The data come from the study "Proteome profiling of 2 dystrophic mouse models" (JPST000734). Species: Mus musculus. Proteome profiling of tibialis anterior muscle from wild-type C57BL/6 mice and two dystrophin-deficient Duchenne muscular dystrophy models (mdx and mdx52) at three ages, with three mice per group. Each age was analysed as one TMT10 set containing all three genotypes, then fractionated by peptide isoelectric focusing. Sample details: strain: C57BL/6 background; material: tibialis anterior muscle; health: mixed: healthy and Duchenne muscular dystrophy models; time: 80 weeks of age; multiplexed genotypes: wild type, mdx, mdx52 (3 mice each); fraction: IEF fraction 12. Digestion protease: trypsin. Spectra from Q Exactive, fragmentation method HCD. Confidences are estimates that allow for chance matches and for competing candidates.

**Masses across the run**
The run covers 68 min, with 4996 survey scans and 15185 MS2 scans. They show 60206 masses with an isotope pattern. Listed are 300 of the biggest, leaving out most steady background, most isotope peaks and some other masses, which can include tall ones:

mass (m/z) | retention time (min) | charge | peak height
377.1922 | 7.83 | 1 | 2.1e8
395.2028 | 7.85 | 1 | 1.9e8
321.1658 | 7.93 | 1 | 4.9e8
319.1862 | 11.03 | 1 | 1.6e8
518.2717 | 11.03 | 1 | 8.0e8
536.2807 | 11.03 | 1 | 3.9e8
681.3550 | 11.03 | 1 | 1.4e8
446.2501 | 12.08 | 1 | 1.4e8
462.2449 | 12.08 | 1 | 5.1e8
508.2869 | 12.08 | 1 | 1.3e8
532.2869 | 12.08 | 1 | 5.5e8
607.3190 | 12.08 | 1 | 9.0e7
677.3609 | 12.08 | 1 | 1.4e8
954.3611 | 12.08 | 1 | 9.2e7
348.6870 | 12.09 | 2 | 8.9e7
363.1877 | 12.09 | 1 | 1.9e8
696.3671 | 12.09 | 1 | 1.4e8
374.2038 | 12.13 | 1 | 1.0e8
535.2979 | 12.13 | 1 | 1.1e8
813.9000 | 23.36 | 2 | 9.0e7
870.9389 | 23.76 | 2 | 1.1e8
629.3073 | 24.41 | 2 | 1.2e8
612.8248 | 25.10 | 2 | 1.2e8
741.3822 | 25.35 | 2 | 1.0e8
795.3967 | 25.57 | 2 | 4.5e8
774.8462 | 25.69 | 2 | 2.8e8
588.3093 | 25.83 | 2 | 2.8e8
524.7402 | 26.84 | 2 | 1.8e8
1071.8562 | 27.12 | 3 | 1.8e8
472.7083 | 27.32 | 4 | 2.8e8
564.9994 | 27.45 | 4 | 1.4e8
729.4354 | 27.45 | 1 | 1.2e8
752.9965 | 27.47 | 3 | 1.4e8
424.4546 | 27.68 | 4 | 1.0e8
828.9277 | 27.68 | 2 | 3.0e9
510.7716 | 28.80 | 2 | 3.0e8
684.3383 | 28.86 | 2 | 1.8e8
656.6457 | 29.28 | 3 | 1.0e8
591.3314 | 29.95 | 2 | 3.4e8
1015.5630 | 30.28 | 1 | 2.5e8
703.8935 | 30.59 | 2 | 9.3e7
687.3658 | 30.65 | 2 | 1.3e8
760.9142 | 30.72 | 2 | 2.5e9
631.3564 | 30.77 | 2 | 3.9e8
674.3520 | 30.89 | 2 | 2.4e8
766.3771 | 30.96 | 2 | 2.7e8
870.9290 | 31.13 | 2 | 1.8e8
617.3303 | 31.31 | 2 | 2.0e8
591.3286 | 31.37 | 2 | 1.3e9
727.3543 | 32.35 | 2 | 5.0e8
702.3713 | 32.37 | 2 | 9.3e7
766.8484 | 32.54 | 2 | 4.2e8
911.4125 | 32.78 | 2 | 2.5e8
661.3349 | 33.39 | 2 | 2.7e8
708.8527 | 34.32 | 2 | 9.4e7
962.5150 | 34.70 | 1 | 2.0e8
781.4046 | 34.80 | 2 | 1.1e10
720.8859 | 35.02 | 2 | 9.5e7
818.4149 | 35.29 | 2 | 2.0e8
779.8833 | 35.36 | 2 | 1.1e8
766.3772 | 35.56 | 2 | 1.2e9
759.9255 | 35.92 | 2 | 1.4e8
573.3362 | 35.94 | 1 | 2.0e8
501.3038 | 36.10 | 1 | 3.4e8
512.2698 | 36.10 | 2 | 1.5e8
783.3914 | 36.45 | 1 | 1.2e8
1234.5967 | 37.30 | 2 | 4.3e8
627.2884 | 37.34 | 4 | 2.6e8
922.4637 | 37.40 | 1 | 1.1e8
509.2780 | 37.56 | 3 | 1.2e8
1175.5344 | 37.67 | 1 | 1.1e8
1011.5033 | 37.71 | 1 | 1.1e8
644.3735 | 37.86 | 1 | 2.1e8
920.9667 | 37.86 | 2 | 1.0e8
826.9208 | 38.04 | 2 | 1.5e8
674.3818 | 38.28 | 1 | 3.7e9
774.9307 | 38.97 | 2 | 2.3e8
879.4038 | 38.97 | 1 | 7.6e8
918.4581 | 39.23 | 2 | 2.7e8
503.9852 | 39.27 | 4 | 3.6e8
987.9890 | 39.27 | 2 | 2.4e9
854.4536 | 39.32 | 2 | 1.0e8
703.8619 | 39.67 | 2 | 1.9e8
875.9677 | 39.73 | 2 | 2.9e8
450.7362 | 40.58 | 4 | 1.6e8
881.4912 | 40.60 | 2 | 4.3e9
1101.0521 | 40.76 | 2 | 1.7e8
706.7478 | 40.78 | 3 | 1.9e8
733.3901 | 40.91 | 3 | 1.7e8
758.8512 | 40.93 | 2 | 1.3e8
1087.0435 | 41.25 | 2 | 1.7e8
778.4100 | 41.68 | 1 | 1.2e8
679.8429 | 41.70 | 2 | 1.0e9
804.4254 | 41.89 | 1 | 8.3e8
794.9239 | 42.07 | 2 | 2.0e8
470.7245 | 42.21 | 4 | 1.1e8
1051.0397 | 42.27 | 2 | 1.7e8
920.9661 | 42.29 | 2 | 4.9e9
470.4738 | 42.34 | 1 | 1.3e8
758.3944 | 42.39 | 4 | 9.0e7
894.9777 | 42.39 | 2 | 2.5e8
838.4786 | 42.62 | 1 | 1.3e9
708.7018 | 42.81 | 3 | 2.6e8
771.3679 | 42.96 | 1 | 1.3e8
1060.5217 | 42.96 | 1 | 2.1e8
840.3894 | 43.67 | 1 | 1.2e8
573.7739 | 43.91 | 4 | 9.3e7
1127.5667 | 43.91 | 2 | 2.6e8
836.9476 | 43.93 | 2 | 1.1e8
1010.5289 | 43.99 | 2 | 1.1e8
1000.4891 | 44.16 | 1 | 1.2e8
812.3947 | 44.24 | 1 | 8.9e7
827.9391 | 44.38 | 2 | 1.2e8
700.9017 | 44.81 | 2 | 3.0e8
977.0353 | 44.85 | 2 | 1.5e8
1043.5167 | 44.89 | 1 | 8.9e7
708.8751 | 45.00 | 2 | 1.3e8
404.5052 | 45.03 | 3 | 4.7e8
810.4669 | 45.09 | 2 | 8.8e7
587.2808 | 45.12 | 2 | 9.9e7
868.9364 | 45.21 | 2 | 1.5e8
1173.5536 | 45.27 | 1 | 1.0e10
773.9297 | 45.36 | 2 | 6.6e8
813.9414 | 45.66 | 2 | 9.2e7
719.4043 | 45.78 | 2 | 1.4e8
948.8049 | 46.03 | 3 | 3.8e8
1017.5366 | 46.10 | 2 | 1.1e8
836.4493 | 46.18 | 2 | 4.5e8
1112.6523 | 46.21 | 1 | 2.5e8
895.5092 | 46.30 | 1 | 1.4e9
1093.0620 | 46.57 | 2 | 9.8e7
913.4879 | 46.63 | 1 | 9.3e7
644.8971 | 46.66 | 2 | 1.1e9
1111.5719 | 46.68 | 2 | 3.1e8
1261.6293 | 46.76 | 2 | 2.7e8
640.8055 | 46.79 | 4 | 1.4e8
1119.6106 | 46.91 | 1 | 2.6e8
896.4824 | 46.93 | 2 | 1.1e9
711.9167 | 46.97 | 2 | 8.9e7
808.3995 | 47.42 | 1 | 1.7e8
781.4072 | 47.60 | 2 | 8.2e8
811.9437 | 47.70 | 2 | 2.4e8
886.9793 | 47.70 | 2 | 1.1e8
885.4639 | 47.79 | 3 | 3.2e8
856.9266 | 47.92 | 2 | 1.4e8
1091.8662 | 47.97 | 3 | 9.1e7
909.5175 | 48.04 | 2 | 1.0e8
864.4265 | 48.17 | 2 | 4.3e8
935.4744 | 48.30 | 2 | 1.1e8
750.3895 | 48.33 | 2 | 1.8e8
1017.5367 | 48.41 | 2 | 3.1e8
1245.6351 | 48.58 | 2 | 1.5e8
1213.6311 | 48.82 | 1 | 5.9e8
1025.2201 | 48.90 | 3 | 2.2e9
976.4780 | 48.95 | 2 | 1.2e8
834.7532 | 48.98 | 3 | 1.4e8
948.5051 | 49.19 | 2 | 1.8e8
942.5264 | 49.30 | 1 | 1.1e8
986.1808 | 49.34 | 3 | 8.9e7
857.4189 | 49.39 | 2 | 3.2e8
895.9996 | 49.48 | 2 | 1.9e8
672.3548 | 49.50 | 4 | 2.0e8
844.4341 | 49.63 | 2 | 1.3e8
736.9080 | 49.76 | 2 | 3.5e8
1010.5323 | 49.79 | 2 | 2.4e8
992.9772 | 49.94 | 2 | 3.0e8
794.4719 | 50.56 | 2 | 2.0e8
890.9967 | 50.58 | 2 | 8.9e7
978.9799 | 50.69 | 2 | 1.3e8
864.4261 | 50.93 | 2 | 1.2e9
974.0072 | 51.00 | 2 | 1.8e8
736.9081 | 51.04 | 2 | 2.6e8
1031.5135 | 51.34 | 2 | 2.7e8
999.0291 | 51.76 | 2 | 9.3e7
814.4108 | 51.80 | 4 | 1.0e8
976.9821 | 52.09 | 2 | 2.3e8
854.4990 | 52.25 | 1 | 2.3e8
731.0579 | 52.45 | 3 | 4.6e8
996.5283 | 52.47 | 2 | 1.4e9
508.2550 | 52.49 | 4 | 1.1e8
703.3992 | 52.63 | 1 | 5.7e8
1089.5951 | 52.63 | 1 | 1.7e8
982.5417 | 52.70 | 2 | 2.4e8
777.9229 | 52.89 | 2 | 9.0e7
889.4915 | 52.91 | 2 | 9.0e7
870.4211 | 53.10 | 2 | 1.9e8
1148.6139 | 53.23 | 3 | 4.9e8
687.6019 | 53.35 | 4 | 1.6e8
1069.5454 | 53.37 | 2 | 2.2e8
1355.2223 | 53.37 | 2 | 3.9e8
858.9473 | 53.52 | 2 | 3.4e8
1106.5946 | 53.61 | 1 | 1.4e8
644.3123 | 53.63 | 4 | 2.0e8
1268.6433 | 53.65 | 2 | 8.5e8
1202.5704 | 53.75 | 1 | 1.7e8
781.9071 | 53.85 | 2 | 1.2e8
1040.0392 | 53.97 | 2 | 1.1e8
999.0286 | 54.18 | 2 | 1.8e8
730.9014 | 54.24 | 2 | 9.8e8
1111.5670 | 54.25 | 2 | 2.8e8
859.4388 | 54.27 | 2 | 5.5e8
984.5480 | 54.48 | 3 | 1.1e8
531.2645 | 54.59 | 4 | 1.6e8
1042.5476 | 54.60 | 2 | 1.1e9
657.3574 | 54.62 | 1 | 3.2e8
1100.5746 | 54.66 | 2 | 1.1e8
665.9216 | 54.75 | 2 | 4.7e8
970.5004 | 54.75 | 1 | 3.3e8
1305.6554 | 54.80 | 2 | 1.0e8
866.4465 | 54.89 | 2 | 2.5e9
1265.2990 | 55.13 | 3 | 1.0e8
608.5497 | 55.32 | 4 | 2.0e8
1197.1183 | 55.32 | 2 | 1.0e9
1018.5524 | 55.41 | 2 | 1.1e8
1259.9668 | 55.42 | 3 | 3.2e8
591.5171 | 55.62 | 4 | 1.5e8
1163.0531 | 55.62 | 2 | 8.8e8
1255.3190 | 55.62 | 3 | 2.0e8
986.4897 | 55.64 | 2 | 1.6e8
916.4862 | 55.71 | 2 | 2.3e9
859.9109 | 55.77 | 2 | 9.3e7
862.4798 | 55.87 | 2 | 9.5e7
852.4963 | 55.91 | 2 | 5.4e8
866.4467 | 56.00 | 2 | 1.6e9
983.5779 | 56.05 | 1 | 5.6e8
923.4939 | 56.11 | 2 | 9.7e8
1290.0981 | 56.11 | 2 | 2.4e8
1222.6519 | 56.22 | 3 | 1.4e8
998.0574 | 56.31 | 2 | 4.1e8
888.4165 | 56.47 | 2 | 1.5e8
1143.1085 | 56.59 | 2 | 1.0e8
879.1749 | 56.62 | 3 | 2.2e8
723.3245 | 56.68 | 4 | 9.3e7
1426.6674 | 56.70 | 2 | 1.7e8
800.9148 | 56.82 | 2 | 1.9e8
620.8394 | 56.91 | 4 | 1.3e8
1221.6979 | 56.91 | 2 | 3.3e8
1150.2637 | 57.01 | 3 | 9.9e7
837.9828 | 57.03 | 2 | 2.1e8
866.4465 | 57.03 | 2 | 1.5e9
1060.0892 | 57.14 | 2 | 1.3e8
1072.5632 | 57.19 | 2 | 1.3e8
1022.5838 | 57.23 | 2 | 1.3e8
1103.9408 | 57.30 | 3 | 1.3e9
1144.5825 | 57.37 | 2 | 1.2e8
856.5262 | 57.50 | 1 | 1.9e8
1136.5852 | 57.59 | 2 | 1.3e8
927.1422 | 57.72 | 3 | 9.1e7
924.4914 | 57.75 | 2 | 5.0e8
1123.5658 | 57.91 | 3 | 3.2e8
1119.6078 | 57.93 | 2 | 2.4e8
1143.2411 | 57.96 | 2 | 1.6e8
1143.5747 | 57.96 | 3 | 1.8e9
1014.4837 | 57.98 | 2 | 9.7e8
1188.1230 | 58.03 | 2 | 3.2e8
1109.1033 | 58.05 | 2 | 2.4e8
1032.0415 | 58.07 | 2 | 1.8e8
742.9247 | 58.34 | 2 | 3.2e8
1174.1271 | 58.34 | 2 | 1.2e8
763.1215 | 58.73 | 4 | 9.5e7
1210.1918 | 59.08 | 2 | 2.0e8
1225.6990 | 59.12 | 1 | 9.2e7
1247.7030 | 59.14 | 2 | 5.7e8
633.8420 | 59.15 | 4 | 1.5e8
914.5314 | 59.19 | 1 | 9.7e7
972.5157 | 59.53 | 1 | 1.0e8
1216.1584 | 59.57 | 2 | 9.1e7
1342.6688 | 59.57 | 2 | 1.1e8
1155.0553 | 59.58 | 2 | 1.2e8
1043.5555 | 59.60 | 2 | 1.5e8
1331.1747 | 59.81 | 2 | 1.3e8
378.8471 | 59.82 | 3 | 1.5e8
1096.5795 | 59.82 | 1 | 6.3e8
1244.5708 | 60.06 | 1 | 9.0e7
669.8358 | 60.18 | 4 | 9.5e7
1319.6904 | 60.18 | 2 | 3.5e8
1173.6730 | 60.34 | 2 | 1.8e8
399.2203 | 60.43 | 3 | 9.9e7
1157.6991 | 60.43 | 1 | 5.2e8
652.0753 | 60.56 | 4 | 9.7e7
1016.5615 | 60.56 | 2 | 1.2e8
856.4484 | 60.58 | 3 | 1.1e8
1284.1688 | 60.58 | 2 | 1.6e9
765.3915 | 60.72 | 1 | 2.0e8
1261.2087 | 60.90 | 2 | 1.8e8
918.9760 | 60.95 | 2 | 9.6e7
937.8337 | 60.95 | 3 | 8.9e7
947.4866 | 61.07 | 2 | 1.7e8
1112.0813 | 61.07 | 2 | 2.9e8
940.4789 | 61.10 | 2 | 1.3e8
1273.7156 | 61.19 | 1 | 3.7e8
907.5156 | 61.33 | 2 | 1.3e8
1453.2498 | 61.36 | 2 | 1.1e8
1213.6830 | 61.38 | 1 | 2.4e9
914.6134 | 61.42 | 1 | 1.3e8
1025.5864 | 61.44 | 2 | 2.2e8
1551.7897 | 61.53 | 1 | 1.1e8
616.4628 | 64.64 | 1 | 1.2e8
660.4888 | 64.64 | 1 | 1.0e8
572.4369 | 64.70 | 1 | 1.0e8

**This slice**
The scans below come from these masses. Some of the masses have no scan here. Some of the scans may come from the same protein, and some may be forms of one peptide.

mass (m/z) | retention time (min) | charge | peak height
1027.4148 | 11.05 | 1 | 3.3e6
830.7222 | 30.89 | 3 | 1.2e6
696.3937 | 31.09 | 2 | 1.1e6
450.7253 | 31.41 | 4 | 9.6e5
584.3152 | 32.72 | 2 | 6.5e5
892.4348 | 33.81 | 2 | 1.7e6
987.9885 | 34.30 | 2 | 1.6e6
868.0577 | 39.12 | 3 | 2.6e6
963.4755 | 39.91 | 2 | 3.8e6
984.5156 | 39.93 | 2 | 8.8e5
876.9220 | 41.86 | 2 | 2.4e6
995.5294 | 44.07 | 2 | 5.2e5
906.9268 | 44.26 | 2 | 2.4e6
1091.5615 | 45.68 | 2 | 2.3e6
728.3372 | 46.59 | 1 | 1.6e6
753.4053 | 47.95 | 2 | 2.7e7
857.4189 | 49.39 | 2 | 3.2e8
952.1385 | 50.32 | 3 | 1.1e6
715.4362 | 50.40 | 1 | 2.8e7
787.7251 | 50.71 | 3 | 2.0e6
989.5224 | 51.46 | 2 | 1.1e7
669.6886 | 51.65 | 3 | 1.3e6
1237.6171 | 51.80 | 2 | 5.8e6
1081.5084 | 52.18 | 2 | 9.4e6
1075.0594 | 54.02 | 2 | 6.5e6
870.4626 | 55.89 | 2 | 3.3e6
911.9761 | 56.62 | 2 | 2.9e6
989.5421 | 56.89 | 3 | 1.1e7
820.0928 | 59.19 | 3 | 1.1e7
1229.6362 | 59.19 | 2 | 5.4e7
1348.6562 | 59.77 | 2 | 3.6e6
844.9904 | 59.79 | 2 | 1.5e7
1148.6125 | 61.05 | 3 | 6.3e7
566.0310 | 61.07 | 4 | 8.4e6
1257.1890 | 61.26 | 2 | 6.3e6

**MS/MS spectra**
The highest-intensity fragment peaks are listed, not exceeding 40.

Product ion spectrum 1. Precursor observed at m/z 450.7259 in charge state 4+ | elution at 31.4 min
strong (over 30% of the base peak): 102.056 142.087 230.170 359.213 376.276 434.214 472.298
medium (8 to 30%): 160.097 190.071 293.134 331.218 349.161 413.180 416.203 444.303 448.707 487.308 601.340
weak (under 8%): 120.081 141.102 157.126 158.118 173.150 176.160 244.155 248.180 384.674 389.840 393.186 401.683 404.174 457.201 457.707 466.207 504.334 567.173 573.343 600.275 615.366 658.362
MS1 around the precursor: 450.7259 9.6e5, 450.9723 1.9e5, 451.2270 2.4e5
Suggested sequence: [TMT6plex]-ELEGEVENEQK[TMT6plex] with a potassium ion in place of a proton (+37.956 Da) (unlocalised) [high]
Interpreted peaks: 376.276: y1; 504.334: y2; 600.275: y8 2+; 359.213: b1; 472.298: b2; 601.340: b3; 658.362: b4; 487.308: y2-NH3; 244.155: y2-NH3 2+; 448.707: y5-H2O 2+; 331.218: a1; 444.303: a2; 573.343: a3; 102.056: E immonium; 230.170: tag ion

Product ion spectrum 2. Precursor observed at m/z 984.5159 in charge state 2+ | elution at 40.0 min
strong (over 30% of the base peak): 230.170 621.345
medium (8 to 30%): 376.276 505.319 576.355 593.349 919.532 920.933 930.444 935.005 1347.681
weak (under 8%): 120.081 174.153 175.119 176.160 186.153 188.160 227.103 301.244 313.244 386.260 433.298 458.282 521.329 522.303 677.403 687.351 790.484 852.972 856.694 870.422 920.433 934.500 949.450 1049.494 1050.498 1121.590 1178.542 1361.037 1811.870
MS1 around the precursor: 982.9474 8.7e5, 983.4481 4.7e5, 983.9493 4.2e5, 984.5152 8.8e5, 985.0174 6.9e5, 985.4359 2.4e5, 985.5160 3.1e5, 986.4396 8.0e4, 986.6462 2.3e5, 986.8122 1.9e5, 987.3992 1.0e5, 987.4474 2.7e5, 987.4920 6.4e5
Suggested sequence: [TMT6plex]-YK[Succinyl]PESDELTAEK[TMT6plex] [high]
Interpreted peaks: 376.276: y1; 505.319: y2; 576.355: y3; 677.403: y4; 790.484: y5; 919.532: y6; 1121.590: y8; 1347.681: y10; 621.345: b2; 1049.494: b6; 1178.542: b7; 593.349: a2; 230.170: tag ion; 1050.498: b6 iso1

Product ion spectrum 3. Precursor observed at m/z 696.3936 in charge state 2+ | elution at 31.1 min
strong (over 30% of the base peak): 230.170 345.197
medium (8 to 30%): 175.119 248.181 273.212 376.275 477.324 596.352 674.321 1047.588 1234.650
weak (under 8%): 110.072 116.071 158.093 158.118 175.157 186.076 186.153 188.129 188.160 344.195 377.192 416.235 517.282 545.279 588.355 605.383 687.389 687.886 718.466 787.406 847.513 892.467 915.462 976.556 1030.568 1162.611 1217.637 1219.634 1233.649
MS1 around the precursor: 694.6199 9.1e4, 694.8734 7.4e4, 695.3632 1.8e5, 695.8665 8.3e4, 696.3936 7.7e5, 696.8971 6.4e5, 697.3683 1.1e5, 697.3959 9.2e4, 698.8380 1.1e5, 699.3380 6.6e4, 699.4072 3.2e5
Suggested sequence: [TMT6plex]-N[Deamidated]AEELQTK[TMT6plex] [very high]
Interpreted peaks: 376.275: y1; 477.324: y2; 605.383: y3; 718.466: y4; 847.513: y5; 976.556: y6; 1047.588: y7; 345.197: b1; 416.235: b2; 545.279: b3; 674.321: b4; 787.406: b5; 915.462: b6; 588.355: y3-NH3; 1030.568: y7-NH3; 517.282: a3; 687.389: prec-H2O 2+; 687.886: prec-NH3 2+; 230.170: tag ion

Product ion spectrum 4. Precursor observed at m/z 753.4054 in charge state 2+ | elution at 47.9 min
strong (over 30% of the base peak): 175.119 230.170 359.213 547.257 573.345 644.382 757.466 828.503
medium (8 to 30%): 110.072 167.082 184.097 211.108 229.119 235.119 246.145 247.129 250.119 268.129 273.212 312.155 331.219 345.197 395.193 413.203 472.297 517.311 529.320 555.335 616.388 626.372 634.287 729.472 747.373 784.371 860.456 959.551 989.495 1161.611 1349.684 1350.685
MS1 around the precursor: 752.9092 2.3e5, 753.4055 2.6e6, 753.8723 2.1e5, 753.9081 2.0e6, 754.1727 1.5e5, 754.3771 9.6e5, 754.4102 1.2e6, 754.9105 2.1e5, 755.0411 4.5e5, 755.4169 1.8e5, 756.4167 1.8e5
Suggested sequence: [TMT6plex]-DSDSILETLQR [very high]
Interpreted peaks: 175.119: y1; 517.311: y4; 959.551: y8; 1161.611: y10; 345.197: b1; 547.257: b3; 634.287: b4; 747.373: b5; 860.456: b6; 989.495: b7; 230.170: tag ion

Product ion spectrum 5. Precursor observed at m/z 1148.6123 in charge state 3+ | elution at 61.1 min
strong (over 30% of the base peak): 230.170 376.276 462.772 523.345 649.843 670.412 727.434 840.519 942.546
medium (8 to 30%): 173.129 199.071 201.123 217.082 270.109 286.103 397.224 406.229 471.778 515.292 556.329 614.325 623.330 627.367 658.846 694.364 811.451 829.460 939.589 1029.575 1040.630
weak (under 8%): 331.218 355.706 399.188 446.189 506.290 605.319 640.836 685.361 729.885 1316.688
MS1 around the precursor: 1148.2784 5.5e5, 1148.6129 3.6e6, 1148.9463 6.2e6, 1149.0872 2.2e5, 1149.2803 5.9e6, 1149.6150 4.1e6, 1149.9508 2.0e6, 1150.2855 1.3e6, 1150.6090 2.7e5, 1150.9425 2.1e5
Suggested sequence: [TMT6plex]-TGPAATTLSDTAAAESLVDSSEVTVIGFFK[TMT6plex] [high]
Interpreted peaks: 376.276: y1; 523.345: y2; 670.412: y3; 727.434: y4; 840.519: y5; 939.589: y6; 1040.630: y7; 331.218: b1; 556.329: b4; 627.367: b5; 829.460: b7; 942.546: b8; 1029.575: b9; 1316.688: b12; 355.706: y4-NH3 2+; 811.451: b7-H2O; 173.129: internal LS-CO; 199.071: internal DT-H2O; 201.123: internal LS; 217.082: internal DT; 230.170: tag ion

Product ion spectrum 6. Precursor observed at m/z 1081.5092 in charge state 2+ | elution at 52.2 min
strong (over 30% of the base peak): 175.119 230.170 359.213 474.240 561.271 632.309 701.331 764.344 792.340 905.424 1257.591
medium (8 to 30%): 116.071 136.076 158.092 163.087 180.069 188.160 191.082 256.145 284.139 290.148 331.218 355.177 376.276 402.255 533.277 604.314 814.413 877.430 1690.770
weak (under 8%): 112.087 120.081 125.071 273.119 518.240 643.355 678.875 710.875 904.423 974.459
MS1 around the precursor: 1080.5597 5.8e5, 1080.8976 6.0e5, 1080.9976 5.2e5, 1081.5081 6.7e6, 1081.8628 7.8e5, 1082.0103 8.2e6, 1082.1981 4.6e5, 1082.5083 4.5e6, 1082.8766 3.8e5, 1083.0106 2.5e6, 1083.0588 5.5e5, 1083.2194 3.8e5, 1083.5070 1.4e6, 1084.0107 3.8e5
Suggested sequence: [TMT6plex]-EDSAC[Carbamidomethyl]IPWAYYSTVDR [very high]
Interpreted peaks: 175.119: y1; 290.148: y2; 974.459: y8; 1257.591: y10; 359.213: b1; 474.240: b2; 561.271: b3; 632.309: b4; 792.340: b5; 905.424: b6; 158.092: y1-NH3; 273.119: y2-NH3; 331.218: a1; 533.277: a3; 604.314: a4; 764.344: a5; 877.430: a6; 256.145: internal PW-CO; 284.139: internal PW; 355.177: internal PWA; 518.240: internal PWAY; 112.087: R-NH3 immonium; 136.076: Y immonium; 230.170: tag ion

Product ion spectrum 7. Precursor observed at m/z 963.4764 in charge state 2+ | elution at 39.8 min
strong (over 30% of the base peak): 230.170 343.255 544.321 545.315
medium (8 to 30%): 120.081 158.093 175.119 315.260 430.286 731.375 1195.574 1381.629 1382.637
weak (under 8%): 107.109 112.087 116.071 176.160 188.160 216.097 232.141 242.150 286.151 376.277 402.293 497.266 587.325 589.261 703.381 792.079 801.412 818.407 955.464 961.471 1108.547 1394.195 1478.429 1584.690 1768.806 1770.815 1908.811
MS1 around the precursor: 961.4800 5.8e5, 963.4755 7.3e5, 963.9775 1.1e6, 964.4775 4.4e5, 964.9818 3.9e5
Suggested sequence: [TMT6plex]-LSDGESFSQSDLQAGR [very high]
Interpreted peaks: 175.119: y1; 232.141: y2; 544.321: y5; 961.471: y9; 1108.547: y10; 1195.574: y11; 1381.629: y13; 343.255: b1; 430.286: b2; 545.315: b3; 731.375: b5; 818.407: b6; 1382.637: b11; 158.093: y1-NH3; 286.151: y3-NH3; 315.260: a1; 402.293: a2; 703.381: a5; 216.097: internal SQ; 242.150: internal LQ; 112.087: R-NH3 immonium; 120.081: F immonium; 230.170: tag ion

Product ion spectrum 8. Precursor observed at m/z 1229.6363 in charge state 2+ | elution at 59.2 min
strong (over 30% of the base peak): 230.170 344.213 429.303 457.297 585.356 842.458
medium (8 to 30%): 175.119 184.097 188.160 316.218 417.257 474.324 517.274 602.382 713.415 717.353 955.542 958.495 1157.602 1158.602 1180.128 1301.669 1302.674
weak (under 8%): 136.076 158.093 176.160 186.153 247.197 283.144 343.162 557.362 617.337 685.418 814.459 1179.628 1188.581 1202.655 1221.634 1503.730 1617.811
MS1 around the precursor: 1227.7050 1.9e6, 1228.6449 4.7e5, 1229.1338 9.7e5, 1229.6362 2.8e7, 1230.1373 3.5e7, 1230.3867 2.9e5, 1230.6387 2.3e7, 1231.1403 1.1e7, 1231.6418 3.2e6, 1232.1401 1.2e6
Suggested sequence: [TMT6plex]-NLQQEISDLTEQIAEGGK[Succinyl]R [moderate]
Interpreted peaks: 175.119: y1; 517.274: y4; 717.353: y6; 958.495: y8; 1188.581: y10; 1301.669: y11; 1503.730: y13; 344.213: b1; 457.297: b2; 585.356: b3; 713.415: b4; 842.458: b5; 955.542: b6; 1157.602: b8; 158.093: y1-NH3; 316.218: a1; 429.303: a2; 557.362: a3; 685.418: a4; 814.459: a5; 343.162: internal GGK[Succinyl]; 230.170: tag ion; 1158.602: b8 iso1; 1302.674: y11 iso1

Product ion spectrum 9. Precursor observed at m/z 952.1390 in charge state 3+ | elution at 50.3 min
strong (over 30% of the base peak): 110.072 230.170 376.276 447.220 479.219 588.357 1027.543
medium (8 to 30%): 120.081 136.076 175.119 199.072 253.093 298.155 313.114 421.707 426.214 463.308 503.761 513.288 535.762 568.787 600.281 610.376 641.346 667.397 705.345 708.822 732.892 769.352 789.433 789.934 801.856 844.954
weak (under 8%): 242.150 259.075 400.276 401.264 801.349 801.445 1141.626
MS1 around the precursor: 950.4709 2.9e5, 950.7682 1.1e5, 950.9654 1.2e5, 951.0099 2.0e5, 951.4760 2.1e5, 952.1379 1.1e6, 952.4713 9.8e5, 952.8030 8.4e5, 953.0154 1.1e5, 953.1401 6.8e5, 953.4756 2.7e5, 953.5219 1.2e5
Suggested sequence: [TMT6plex]-M[Oxidation]AEQHDLETDADLLPEQE[Methyl]EIIR [very low]; alternatively [TMT6plex]-M[Oxidation]AEQHDLETDADLLPEQEE[Methyl]IIR [very low]
Interpreted peaks (top candidate): 175.119: y1; 801.445: y6; 1027.543: y8; 705.345: b4; 421.707: b5 2+; 479.219: b6 2+; 535.762: b7 2+; 600.281: b8 2+; 801.349: b12 2+; 513.288: b3-CH4SO; 641.346: b4-CH4SO; 110.072: H immonium; 230.170: tag ion; 801.856: b12 2+ iso1

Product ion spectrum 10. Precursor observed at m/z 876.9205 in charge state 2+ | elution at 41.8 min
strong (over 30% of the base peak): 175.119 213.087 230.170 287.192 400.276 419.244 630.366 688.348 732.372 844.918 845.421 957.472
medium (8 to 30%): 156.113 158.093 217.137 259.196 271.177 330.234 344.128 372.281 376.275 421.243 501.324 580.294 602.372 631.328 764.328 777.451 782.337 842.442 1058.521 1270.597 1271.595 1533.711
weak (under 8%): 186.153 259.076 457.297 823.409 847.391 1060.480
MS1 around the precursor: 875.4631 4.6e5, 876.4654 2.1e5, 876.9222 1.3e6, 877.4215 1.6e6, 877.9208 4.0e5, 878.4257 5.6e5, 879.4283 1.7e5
Suggested sequence: [TMT6plex]-GLTEM[Oxidation]EDTPDMLR [very high]
Interpreted peaks: 175.119: y1; 419.244: y3; 631.328: y5; 732.372: y6; 847.391: y7; 287.192: b1; 400.276: b2; 501.324: b3; 630.366: b4; 158.093: y1-NH3; 271.177: y2-NH3; 842.442: b6-CH4SO; 957.472: b7-CH4SO; 1058.521: b8-CH4SO; 1270.597: b10-CH4SO; 259.196: a1; 372.281: a2; 602.372: a4; 844.918: prec-CH4SO 2+; 213.087: internal PD; 344.128: internal PDM; 230.170: tag ion; 845.421: prec-CH4SO 2+ iso1; 1271.595: b10-CH4SO iso1

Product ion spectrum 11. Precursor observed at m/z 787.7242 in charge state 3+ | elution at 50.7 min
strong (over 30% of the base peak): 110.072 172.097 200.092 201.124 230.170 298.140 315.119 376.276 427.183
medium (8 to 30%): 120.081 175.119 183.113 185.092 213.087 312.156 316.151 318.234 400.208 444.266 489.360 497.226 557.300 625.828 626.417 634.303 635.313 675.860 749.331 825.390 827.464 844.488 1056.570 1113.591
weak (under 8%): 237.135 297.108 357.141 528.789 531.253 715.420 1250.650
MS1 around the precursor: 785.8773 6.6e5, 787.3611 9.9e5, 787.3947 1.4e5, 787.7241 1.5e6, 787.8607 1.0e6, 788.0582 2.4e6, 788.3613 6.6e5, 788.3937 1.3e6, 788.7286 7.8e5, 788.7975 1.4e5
Suggested sequence: unknown

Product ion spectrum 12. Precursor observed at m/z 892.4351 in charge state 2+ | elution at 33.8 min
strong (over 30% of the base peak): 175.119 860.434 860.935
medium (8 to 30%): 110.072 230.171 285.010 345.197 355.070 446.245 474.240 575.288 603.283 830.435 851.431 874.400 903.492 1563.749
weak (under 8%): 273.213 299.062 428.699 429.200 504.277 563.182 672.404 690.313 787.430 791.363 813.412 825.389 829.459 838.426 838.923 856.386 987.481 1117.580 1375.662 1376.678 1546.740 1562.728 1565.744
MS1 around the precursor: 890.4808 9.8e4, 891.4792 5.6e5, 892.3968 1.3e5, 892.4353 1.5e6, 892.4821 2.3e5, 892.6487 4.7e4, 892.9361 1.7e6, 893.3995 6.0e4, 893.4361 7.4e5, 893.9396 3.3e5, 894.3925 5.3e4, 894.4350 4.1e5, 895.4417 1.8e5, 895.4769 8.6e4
Suggested sequence: [TMT6plex]-DEESTM[Oxidation]LQTSLER [very high]
Interpreted peaks: 175.119: y1; 504.277: y4; 345.197: b1; 474.240: b2; 603.283: b3; 690.313: b4; 791.363: b5; 1117.580: y10-CH4SO; 1375.662: y12-CH4SO; 874.400: b6-CH4SO; 987.481: b7-CH4SO; 446.245: a2; 575.288: a3; 860.434: prec-CH4SO 2+; 230.171: tag ion; 860.935: prec-CH4SO 2+ iso1

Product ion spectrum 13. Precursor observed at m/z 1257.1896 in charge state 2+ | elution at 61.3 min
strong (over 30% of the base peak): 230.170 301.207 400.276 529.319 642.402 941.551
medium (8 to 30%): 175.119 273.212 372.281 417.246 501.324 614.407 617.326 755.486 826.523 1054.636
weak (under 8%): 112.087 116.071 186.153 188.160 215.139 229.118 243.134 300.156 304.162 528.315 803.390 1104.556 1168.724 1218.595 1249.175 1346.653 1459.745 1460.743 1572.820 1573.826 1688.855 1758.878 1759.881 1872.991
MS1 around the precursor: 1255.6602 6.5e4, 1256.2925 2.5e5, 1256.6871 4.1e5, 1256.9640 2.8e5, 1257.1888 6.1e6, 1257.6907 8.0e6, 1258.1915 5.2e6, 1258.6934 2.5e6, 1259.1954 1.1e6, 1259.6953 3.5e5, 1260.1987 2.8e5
Suggested sequence: [TMT6plex]-AVEILADIIQNSTLGEAEIER [very high]
Interpreted peaks: 175.119: y1; 304.162: y2; 417.246: y3; 617.326: y5; 803.390: y7; 1104.556: y10; 1218.595: y11; 1346.653: y12; 1459.745: y13; 1572.820: y14; 1758.878: y16; 301.207: b1; 400.276: b2; 529.319: b3; 642.402: b4; 755.486: b5; 826.523: b6; 941.551: b7; 1054.636: b8; 273.212: a1; 372.281: a2; 501.324: a3; 614.407: a4; 215.139: internal TL; 229.118: internal VE; 243.134: internal EI; 300.156: internal LAD; 112.087: R-NH3 immonium; 230.170: tag ion; 1460.743: y13 iso1; 1573.826: y14 iso1; 1759.881: y16 iso1

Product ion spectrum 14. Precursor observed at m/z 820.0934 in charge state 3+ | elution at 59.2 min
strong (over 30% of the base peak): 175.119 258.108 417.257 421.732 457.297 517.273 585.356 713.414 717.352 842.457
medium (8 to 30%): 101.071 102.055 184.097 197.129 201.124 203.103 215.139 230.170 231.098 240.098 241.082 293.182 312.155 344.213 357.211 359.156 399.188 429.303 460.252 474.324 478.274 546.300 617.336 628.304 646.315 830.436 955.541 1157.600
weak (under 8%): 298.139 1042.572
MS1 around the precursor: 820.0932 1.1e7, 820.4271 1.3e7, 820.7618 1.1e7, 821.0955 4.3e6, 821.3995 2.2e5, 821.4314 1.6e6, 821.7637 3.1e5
Suggested sequence: [TMT6plex]-NLQQEISDLTEQIAEGGK[Succinyl]R [high]
Interpreted peaks: 175.119: y1; 460.252: y3; 517.273: y4; 646.315: y5; 717.352: y6; 830.436: y7; 344.213: b1; 457.297: b2; 585.356: b3; 713.414: b4; 842.457: b5; 955.541: b6; 1042.572: b7; 1157.600: b8; 628.304: y5-H2O; 429.303: a2; 197.129: internal LT-H2O; 201.124: internal IS; 203.103: internal TE-CO; 215.139: internal LT; 231.098: internal TE; 240.098: internal QE-H2O; 258.108: internal QE; 359.156: internal TEQ; 101.071: Q immonium; 102.055: E immonium; 230.170: tag ion

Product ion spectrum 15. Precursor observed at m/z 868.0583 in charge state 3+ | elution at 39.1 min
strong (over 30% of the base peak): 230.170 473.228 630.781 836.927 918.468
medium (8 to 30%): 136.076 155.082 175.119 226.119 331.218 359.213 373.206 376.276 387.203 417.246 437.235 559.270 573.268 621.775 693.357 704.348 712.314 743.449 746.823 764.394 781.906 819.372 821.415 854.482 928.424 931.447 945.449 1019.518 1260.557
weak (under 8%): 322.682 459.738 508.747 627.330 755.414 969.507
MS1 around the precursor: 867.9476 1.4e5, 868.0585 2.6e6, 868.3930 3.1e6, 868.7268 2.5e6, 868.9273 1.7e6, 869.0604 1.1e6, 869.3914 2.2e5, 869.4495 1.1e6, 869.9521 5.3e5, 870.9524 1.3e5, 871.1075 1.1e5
Suggested sequence: [TMT6plex]-REEEGDAEDYC[Carbamidomethyl]TPGAFELER [very high]
Interpreted peaks: 175.119: y1; 417.246: y3; 693.357: y5; 764.394: y6; 821.415: y7; 918.468: y8; 459.738: y8 2+; 1019.518: y9; 322.682: b3 2+; 387.203: b4 2+; 945.449: b6; 473.228: b6 2+; 508.747: b7 2+; 573.268: b8 2+; 1260.557: b9; 630.781: b9 2+; 712.314: b10 2+; 627.330: b3-NH3; 928.424: b6-NH3; 621.775: b9-H2O 2+; 155.082: internal PG; 226.119: internal PGA; 136.076: Y immonium; 230.170: tag ion

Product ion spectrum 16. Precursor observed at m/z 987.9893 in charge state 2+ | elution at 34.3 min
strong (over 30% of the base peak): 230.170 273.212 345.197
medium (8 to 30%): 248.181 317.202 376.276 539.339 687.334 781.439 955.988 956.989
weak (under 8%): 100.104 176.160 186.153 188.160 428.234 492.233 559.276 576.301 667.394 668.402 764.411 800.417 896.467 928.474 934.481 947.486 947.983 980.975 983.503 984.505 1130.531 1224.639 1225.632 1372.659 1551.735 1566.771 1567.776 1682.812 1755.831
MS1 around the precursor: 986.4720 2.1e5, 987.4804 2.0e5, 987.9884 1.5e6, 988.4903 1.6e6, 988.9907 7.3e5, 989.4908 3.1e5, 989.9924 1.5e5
Suggested sequence: [TMT6plex]-N[Deamidated]M[Oxidation]MQIQSDNQYK[TMT6plex] [high]
Interpreted peaks: 376.276: y1; 539.339: y2; 667.394: y3; 781.439: y4; 896.467: y5; 983.503: y6; 1224.639: y8; 345.197: b1; 492.233: b2; 764.411: y4-NH3; 1566.771: y11-CH4SO; 428.234: b2-CH4SO; 559.276: b3-CH4SO; 687.334: b4-CH4SO; 800.417: b5-CH4SO; 928.474: b6-CH4SO; 1130.531: b8-CH4SO; 317.202: a1; 955.988: prec-CH4SO 2+; 230.170: tag ion; 1225.632: y8 iso1

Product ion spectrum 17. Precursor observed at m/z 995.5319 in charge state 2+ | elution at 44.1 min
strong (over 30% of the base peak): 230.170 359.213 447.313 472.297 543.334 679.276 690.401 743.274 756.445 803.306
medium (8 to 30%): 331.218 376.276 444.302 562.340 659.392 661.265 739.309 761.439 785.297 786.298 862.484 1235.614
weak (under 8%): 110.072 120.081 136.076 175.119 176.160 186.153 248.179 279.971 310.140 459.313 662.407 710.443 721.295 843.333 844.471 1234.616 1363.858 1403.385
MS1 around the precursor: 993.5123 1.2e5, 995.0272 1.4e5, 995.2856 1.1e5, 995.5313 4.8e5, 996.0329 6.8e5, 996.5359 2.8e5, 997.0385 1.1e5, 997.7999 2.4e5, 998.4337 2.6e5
Suggested sequence: [TMT6plex]-ELAFATEQDPPDAK[TMT6plex] [very high]
Interpreted peaks: 376.276: y1; 447.313: y2; 562.340: y3; 659.392: y4; 756.445: y5; 359.213: b1; 472.297: b2; 543.334: b3; 690.401: b4; 761.439: b5; 862.484: b6; 1234.616: b9; 844.471: b6-H2O; 331.218: a1; 444.302: a2; 662.407: a4; 310.140: internal DPP; 120.081: F immonium; 230.170: tag ion

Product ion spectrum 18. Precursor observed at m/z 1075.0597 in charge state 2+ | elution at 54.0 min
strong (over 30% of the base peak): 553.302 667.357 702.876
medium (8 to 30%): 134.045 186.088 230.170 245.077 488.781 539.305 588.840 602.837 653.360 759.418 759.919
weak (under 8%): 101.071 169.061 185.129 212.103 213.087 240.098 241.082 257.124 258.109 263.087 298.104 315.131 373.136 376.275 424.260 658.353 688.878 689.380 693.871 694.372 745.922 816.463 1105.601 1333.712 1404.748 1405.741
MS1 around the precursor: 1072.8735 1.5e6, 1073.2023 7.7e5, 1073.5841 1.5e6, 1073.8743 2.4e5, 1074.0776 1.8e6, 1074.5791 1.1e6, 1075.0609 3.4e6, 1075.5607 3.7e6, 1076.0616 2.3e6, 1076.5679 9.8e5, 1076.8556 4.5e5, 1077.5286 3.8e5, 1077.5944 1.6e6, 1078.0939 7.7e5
Suggested sequence: [TMT6plex]-MK[TMT6plex]EEEVEALLAGQED [high]
Interpreted peaks: 134.045: y1; 263.087: y2; 1105.601: b5; 1333.712: b7; 667.357: b7 2+; 1404.748: b8; 702.876: b8 2+; 759.418: b9 2+; 245.077: y2-H2O; 373.136: y3-H2O; 658.353: b7-H2O 2+; 693.871: b8-H2O 2+; 185.129: internal AL; 186.088: internal GQ; 240.098: internal QE-H2O; 257.124: internal AGQ; 258.109: internal QE; 315.131: internal GQE; 101.071: Q immonium; 230.170: tag ion; 694.372: b8-H2O 2+ iso1; 759.919: b9 2+ iso1; 1405.741: b8 iso1

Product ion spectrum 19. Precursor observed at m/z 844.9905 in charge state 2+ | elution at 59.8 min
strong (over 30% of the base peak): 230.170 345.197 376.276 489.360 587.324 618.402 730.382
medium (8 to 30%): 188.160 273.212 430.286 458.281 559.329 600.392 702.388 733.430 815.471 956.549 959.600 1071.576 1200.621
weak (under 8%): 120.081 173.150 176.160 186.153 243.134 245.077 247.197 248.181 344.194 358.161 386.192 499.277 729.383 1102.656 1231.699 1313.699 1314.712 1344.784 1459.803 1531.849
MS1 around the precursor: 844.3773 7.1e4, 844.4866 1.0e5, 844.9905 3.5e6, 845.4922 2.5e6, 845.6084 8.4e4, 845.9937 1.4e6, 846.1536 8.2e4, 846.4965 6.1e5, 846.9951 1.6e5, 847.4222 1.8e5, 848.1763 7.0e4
Suggested sequence: [TMT6plex]-DIEE[Methyl]IIDELK[TMT6plex] [high]
Interpreted peaks: 376.276: y1; 489.360: y2; 618.402: y3; 733.430: y4; 959.600: y6; 1102.656: y7; 1231.699: y8; 1344.784: y9; 345.197: b1; 458.281: b2; 587.324: b3; 730.382: b4; 956.549: b6; 1071.576: b7; 1200.621: b8; 1313.699: b9; 600.392: y3-H2O; 430.286: a2; 559.329: a3; 702.388: a4; 243.134: internal IE; 245.077: internal DE; 358.161: internal IDE; 386.192: internal IEE[Methyl]; 499.277: internal IEE[Methyl]I; 230.170: tag ion; 1314.712: b9 iso1

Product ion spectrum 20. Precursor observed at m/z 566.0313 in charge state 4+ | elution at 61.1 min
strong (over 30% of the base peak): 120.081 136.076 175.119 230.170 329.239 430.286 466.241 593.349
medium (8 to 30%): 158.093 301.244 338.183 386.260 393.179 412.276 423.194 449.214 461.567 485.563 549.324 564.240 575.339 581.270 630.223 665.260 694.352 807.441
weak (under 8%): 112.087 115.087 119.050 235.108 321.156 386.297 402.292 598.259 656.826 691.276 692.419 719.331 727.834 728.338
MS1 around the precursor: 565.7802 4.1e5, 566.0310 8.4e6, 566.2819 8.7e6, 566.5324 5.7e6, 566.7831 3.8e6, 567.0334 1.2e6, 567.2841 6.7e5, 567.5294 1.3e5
Suggested sequence: [TMT6plex]-VTYVDFLAYDILDQYR with a calcium ion in place of two protons (+37.947 Da) (unlocalised) [high]
Interpreted peaks: 175.119: y1; 338.183: y2; 466.241: y3; 581.270: y4; 694.352: y5; 727.834: y11 2+; 329.239: b1; 430.286: b2; 593.349: b3; 692.419: b4; 807.441: b5; 158.093: y1-NH3; 321.156: y2-NH3; 449.214: y3-NH3; 564.240: y4-NH3; 412.276: b2-H2O; 575.339: b3-H2O; 301.244: a1; 402.292: a2; 235.108: internal AY; 112.087: R-NH3 immonium; 120.081: F immonium; 136.076: Y immonium; 230.170: tag ion; 728.338: y11 2+ iso1

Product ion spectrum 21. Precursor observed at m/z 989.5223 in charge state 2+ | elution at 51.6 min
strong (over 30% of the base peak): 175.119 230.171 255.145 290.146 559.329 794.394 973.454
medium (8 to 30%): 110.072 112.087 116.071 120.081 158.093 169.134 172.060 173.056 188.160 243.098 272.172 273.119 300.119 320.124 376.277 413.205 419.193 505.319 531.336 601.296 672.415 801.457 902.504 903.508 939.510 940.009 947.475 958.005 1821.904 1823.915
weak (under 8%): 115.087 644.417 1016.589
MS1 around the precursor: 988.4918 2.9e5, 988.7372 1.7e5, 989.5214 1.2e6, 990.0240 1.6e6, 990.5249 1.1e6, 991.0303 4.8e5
Suggested sequence: [TMT6plex]-TK[Succinyl]IETLNFTPVDDR [high]
Interpreted peaks: 175.119: y1; 290.146: y2; 601.296: y5; 559.329: b2; 672.415: b3; 801.457: b4; 902.504: b5; 158.093: y1-NH3; 273.119: y2-NH3; 531.336: a2; 644.417: a3; 413.205: internal TPVD; 112.087: R-NH3 immonium; 120.081: F immonium; 230.171: tag ion; 903.508: b5 iso1

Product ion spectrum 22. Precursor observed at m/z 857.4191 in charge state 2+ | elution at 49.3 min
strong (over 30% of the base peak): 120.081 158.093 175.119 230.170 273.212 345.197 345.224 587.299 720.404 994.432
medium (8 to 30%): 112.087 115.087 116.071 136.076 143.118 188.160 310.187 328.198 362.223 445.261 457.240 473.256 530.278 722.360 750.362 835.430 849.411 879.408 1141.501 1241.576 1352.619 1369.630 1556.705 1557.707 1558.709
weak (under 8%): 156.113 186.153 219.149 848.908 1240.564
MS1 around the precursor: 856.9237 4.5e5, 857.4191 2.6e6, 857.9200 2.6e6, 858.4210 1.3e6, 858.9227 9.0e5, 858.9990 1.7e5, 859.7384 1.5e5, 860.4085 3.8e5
Suggested sequence: [TMT6plex]-DQGGYEDFVEGLR [very high]
Interpreted peaks: 175.119: y1; 345.224: y3; 720.404: y6; 835.430: y7; 1241.576: y11; 345.197: b1; 473.256: b2; 530.278: b3; 587.299: b4; 750.362: b5; 879.408: b6; 994.432: b7; 1141.501: b8; 1240.564: b9; 158.093: y1-NH3; 328.198: y3-NH3; 457.240: y4-NH3; 1352.619: y12-NH3; 445.261: a2; 848.908: prec-NH3 2+; 112.087: R-NH3 immonium; 120.081: F immonium; 136.076: Y immonium; 230.170: tag ion; 849.411: prec-NH3 2+ iso1

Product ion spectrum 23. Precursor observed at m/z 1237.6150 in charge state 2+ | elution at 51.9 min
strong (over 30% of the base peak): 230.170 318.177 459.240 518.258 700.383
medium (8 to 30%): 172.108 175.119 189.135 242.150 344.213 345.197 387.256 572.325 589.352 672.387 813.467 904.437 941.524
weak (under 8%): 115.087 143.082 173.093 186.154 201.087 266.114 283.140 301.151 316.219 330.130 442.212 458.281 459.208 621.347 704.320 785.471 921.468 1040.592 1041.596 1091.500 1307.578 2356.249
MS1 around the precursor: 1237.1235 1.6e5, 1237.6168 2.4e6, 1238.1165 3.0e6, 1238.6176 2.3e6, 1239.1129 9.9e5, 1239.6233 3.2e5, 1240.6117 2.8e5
Suggested sequence: [TMT6plex]-NDLQLQVQSEADSLADAEE[Methyl]R [high]; alternatively [TMT6plex]-NDLQLQVQSEADSLADAEER[Methyl] [very low]
Interpreted peaks (top candidate): 175.119: y1; 318.177: y2; 518.258: y4; 704.320: y6; 904.437: y8; 344.213: b1; 459.240: b2; 572.325: b3; 700.383: b4; 813.467: b5; 941.524: b6; 1040.592: b7; 301.151: y2-NH3; 442.212: b2-NH3; 316.219: a1; 672.387: a4; 785.471: a5; 173.093: internal EA-CO; 201.087: internal EA; 242.150: internal LQ; 230.170: tag ion; 1041.596: b7 iso1

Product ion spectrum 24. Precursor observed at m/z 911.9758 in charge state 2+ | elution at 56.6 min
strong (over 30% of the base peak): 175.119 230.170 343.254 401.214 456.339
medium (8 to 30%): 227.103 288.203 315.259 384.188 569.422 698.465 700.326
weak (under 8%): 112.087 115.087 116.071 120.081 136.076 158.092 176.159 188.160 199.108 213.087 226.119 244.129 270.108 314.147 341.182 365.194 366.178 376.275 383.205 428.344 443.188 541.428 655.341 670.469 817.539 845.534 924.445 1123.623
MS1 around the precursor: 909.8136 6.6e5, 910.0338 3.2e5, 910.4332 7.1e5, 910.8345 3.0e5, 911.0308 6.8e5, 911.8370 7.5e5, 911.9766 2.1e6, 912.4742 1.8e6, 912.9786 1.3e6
Suggested sequence: [TMT6plex]-LLIEFYDSPDPER [very high]
Interpreted peaks: 175.119: y1; 401.214: y3; 700.326: y6; 343.254: b1; 456.339: b2; 569.422: b3; 698.465: b4; 845.534: b5; 1123.623: b7; 158.092: y1-NH3; 383.205: y3-H2O; 384.188: y3-NH3; 315.259: a1; 428.344: a2; 541.428: a3; 670.469: a4; 817.539: a5; 199.108: internal PE-CO; 213.087: internal PD; 227.103: internal PE; 112.087: R-NH3 immonium; 120.081: F immonium; 136.076: Y immonium; 230.170: tag ion

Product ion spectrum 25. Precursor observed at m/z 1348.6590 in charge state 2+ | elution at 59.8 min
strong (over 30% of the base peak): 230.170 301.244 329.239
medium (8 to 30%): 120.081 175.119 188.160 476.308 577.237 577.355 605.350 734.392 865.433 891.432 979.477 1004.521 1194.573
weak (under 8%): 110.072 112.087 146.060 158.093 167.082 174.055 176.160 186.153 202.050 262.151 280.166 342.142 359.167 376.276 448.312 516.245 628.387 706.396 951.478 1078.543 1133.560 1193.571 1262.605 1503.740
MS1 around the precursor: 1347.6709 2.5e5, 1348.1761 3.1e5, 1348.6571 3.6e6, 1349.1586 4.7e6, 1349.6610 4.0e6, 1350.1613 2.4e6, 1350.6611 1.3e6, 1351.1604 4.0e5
Suggested sequence: [TMT6plex]-VFEEMNVDLQEELPSLW[Dioxidation]NSR [high]
Interpreted peaks: 175.119: y1; 262.151: y2; 891.432: y7; 1004.521: y8; 1133.560: y9; 1262.605: y10; 1503.740: y12; 329.239: b1; 476.308: b2; 605.350: b3; 734.392: b4; 865.433: b5; 979.477: b6; 1078.543: b7; 1193.571: b8; 158.093: y1-NH3; 359.167: y3-NH3; 577.237: y4-NH3; 301.244: a1; 448.312: a2; 577.355: a3; 706.396: a4; 951.478: a6; 516.245: internal PSLW[Dioxidation]; 112.087: R-NH3 immonium; 120.081: F immonium; 230.170: tag ion; 1194.573: b8 iso1

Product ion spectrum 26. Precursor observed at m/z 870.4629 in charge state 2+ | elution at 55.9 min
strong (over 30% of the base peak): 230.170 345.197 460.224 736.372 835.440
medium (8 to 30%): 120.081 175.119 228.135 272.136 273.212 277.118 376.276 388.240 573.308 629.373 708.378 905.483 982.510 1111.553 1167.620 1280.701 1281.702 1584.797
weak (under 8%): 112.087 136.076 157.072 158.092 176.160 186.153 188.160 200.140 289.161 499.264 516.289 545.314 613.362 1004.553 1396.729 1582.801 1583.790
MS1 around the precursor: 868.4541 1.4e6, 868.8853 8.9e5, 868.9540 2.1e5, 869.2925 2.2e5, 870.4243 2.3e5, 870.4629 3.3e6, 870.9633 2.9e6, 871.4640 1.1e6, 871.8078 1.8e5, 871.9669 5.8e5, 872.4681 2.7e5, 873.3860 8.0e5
Suggested sequence: [TMT6plex]-DDIYVFEININR [very high]
Interpreted peaks: 175.119: y1; 289.161: y2; 516.289: y4; 629.373: y5; 905.483: y7; 1004.553: y8; 1167.620: y9; 1280.701: y10; 345.197: b1; 460.224: b2; 573.308: b3; 736.372: b4; 835.440: b5; 982.510: b6; 1111.553: b7; 158.092: y1-NH3; 272.136: y2-NH3; 499.264: y4-NH3; 545.314: a3; 708.378: a4; 200.140: internal IN-CO; 228.135: internal IN; 277.118: internal FE; 112.087: R-NH3 immonium; 120.081: F immonium; 136.076: Y immonium; 230.170: tag ion; 1281.702: y10 iso1

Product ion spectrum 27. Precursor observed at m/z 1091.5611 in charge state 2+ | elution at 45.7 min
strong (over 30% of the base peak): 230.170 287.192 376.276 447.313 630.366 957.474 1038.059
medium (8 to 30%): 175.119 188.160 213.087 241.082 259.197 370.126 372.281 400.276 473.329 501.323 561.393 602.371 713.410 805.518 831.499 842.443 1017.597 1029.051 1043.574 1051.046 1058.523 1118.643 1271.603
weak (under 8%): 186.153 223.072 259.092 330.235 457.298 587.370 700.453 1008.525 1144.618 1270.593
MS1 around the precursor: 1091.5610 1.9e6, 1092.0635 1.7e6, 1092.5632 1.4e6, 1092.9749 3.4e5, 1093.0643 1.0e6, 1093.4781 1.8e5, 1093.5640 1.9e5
Suggested sequence: [TMT6plex]-GLTEMEDTPDM[Oxidation]LRAK[TMT6plex] with an M+1 precursor [very low]; alternatively [TMT6plex]-GLTEM[Oxidation]EDTPDMLRAK[TMT6plex] with an M+1 precursor [very low]
Interpreted peaks (top candidate): 376.276: y1; 447.313: y2; 287.192: b1; 400.276: b2; 501.323: b3; 630.366: b4; 259.197: a1; 372.281: a2; 473.329: a3; 602.371: a4; 213.087: internal PD; 230.170: tag ion

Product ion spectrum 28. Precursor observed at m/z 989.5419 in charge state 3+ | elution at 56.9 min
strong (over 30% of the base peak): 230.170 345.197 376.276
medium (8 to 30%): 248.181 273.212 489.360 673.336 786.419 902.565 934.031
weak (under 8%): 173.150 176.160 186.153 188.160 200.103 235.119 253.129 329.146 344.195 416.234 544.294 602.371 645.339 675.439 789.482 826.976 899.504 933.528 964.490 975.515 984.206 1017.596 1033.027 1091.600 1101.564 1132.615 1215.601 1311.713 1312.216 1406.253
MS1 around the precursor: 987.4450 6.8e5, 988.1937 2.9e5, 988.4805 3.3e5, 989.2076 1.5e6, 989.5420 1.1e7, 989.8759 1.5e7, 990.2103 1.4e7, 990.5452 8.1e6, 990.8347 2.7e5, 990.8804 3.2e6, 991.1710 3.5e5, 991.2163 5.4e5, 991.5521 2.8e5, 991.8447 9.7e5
Suggested sequence: [TMT6plex]-N[Deamidated]AQEILSDNVYK[TMT6plex]DDLNWLK[TMT6plex] [very high]
Interpreted peaks: 376.276: y1; 489.360: y2; 675.439: y3; 789.482: y4; 902.565: y5; 1017.596: y6; 1132.615: y7; 826.976: y9 2+; 933.528: y11 2+; 1311.713: y18 2+; 345.197: b1; 416.234: b2; 544.294: b3; 673.336: b4; 786.419: b5; 899.504: b6; 1101.564: b8; 1215.601: b9; 975.515: b13 2+; 1033.027: b14 2+; 645.339: a4; 200.103: internal AQ; 329.146: internal AQE; 230.170: tag ion; 934.031: y11 2+ iso1; 1312.216: y18 2+ iso1

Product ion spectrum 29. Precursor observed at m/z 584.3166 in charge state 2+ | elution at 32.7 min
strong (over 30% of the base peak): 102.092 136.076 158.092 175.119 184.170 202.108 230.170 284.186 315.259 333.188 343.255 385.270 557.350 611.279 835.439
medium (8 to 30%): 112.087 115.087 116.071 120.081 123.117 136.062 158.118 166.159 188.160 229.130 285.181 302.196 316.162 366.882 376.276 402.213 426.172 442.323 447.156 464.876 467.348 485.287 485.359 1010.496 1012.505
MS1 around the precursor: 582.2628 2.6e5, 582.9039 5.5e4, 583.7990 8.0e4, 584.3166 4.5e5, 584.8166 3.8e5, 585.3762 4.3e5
Suggested sequence: [TMT6plex]-LVDYDSAR [very high]
Interpreted peaks: 175.119: y1; 333.188: y3; 611.279: y5; 343.255: b1; 442.323: b2; 557.350: b3; 835.439: b5; 158.092: y1-NH3; 229.130: y2-NH3; 316.162: y3-NH3; 315.259: a1; 112.087: R-NH3 immonium; 136.076: Y immonium; 230.170: tag ion

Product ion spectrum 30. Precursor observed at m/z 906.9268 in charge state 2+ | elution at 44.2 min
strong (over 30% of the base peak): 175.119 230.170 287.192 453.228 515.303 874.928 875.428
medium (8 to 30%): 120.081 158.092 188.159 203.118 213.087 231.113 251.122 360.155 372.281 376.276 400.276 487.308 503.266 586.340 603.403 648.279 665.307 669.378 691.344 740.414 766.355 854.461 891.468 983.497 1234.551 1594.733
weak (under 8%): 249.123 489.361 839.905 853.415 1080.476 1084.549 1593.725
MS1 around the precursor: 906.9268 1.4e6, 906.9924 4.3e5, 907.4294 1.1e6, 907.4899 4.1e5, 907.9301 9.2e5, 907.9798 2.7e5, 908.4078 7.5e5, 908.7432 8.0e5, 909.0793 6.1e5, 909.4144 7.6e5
Suggested sequence: [TMT6plex]-GLN[Deamidated]AM[Oxidation]ANETPDFMR [very high]
Interpreted peaks: 175.119: y1; 453.228: y3; 665.307: y5; 766.355: y6; 1080.476: y9; 287.192: b1; 400.276: b2; 515.303: b3; 586.340: b4; 158.092: y1-NH3; 648.279: y5-NH3; 1234.551: y11-CH4SO; 669.378: b5-CH4SO; 740.414: b6-CH4SO; 854.461: b7-CH4SO; 983.497: b8-CH4SO; 1084.549: b9-CH4SO; 372.281: a2; 487.308: a3; 874.928: prec-CH4SO 2+; 213.087: internal PD; 360.155: internal PDF; 120.081: F immonium; 230.170: tag ion; 875.428: prec-CH4SO 2+ iso1

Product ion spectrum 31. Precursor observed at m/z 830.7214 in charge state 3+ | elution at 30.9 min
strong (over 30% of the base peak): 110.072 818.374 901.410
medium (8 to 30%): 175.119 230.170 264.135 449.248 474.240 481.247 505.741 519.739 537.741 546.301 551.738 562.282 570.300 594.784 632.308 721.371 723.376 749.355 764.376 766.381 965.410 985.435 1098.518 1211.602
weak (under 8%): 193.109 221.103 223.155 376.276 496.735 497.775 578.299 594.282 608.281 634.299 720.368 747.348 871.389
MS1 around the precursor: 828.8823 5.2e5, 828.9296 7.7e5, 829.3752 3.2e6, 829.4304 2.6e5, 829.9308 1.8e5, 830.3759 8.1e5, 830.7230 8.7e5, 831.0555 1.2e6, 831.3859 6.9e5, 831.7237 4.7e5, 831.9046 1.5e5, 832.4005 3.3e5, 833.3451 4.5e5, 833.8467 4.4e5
Suggested sequence: [TMT6plex]-EDGTADM[Oxidation]HIIINGEDM[Oxidation]GPSAR [high]
Interpreted peaks: 175.119: y1; 634.299: y6; 474.240: b2; 632.308: b4; 818.374: b6; 965.410: b7; 551.738: b8 2+; 608.281: b9 2+; 721.371: b11 2+; 570.300: y6-CH4SO; 871.389: y9-CH4SO; 985.435: y10-CH4SO; 1098.518: y11-CH4SO; 1211.602: y12-CH4SO; 901.410: b7-CH4SO; 110.072: H immonium; 230.170: tag ion

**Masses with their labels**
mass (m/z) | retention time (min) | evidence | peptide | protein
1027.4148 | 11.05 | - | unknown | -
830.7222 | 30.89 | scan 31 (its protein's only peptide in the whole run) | [TMT6plex]-EDGTADM[Oxidation]HIIINGEDM[Oxidation]GPSAR | Neurl2 (rests on one peptide)
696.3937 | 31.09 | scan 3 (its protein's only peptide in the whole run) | [TMT6plex]-N[Deamidated]AEELQTK[TMT6plex] | Apoa4 (rests on one peptide)
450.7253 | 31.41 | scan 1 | [TMT6plex]-ELEGEVENEQK[TMT6plex], carrying a potassium ion in place of a proton (+37.956 Da) at an undetermined site | Myh1 (or a close relative)
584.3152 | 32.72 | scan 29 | [TMT6plex]-LVDYDSAR | Bin1 (or a close relative)
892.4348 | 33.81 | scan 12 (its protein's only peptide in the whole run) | [TMT6plex]-DEESTM[Oxidation]LQTSLER | Fyco1 (rests on one peptide)
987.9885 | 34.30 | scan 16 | [TMT6plex]-N[Deamidated]M[Oxidation]MQIQSDNQYK[TMT6plex] | Neb
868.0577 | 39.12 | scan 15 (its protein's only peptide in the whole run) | [TMT6plex]-REEEGDAEDYC[Carbamidomethyl]TPGAFELER | Dusp29 (rests on one peptide)
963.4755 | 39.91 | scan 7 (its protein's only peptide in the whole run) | [TMT6plex]-LSDGESFSQSDLQAGR | Cspg4 (rests on one peptide)
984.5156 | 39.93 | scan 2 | [TMT6plex]-YK[Succinyl]PESDELTAEK[TMT6plex] | P4hb
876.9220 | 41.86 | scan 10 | [TMT6plex]-GLTEM[Oxidation]EDTPDMLR | Neb
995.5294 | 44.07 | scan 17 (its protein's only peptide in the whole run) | [TMT6plex]-ELAFATEQDPPDAK[TMT6plex] | Dock6 (rests on one peptide)
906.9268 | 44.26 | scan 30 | [TMT6plex]-GLN[Deamidated]AM[Oxidation]ANETPDFMR | Neb
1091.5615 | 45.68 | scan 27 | [TMT6plex]-GLTEMEDTPDM[Oxidation]LRAK[TMT6plex] with an M+1 precursor (only a guess) | Neb, if the peptide is right
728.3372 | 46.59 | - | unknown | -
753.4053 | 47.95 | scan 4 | [TMT6plex]-DSDSILETLQR | Ndufv2
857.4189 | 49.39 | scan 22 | [TMT6plex]-DQGGYEDFVEGLR | Myl1
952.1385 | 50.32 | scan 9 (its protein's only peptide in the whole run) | [TMT6plex]-M[Oxidation]AEQHDLETDADLLPEQE[Methyl]EIIR (only a guess) | Ecpas, if the peptide is right (rests on one peptide)
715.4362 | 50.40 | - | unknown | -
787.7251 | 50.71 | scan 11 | unknown | -
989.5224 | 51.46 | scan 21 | [TMT6plex]-TK[Succinyl]IETLNFTPVDDR | Neb
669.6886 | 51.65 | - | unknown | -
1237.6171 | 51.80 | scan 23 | [TMT6plex]-NDLQLQVQSEADSLADAEE[Methyl]R (site uncertain) | Myh1 (or a close relative)
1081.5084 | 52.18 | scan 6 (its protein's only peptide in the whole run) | [TMT6plex]-EDSAC[Carbamidomethyl]IPWAYYSTVDR | Cp (rests on one peptide)
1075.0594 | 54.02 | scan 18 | [TMT6plex]-MK[TMT6plex]EEEVEALLAGQED | Myl1
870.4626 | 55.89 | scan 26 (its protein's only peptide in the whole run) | [TMT6plex]-DDIYVFEININR | Usp15 (rests on one peptide)
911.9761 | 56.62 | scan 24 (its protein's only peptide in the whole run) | [TMT6plex]-LLIEFYDSPDPER | Agpat5 (rests on one peptide)
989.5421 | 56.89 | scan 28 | [TMT6plex]-N[Deamidated]AQEILSDNVYK[TMT6plex]DDLNWLK[TMT6plex] | Neb
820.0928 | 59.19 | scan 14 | [TMT6plex]-NLQQEISDLTEQIAEGGK[Succinyl]R | Myh1 (or a close relative)
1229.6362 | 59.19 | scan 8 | [TMT6plex]-NLQQEISDLTEQIAEGGK[Succinyl]R (uncertain) | Myh1 (or a close relative), if the peptide is right
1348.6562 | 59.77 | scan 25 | [TMT6plex]-VFEEMNVDLQEELPSLW[Dioxidation]NSR | Bin1
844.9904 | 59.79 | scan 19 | [TMT6plex]-DIEE[Methyl]IIDELK[TMT6plex] | Ndufv2
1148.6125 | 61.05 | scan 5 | [TMT6plex]-TGPAATTLSDTAAAESLVDSSEVTVIGFFK[TMT6plex] | P4hb
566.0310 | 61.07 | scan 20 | [TMT6plex]-VTYVDFLAYDILDQYR with a calcium ion in place of two protons (+37.947 Da) (unlocalised) | Gstm1 (or a close relative)
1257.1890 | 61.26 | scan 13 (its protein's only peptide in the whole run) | [TMT6plex]-AVEILADIIQNSTLGEAEIER | Pmpcb (rests on one peptide)

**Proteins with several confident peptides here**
- Scans 1, 14 and 23: 3 peptides of Myosin-1 (Myh1, Q5SX40). These scans cover residues 892-911, 1511-1529 and 1828-1838 of its 1942 residues. Each could also come from a close relative. Scan 8 may belong here too.
- Scans 2 and 5: 2 peptides of Protein disulfide-isomerase (P4hb, P09103). These scans cover residues 135-164 and 329-340 of its 509 residues.
- Scans 4 and 19: 2 peptides of NADH dehydrogenase [ubiquinone] flavoprotein 2, mitochondrial (Ndufv2, Q9D6J6). These scans cover residues 143-153 and 199-208 of its 248 residues.
- Scans 10, 16, 21, 28 and 30: 5 peptides of Nebulin (Neb, A0A571BF58). These scans cover residues 1909-1920, 4873-4886, 5313-5331, 6745-6757 and 6782-6795 of its 7523 residues. Scan 27 may belong here too.
- Scans 18 and 22: 2 peptides of Myosin light chain 1/3, skeletal muscle isoform (Myl1, P05977). These scans cover residues 119-131 and 157-171 of its 188 residues.
- Scans 25 and 29: 2 peptides of Myc box-dependent-interacting protein 1 (Bin1, O08539). These scans cover residues 147-154 and 215-234 of its 588 residues. 1 of the peptides could also come from a close relative.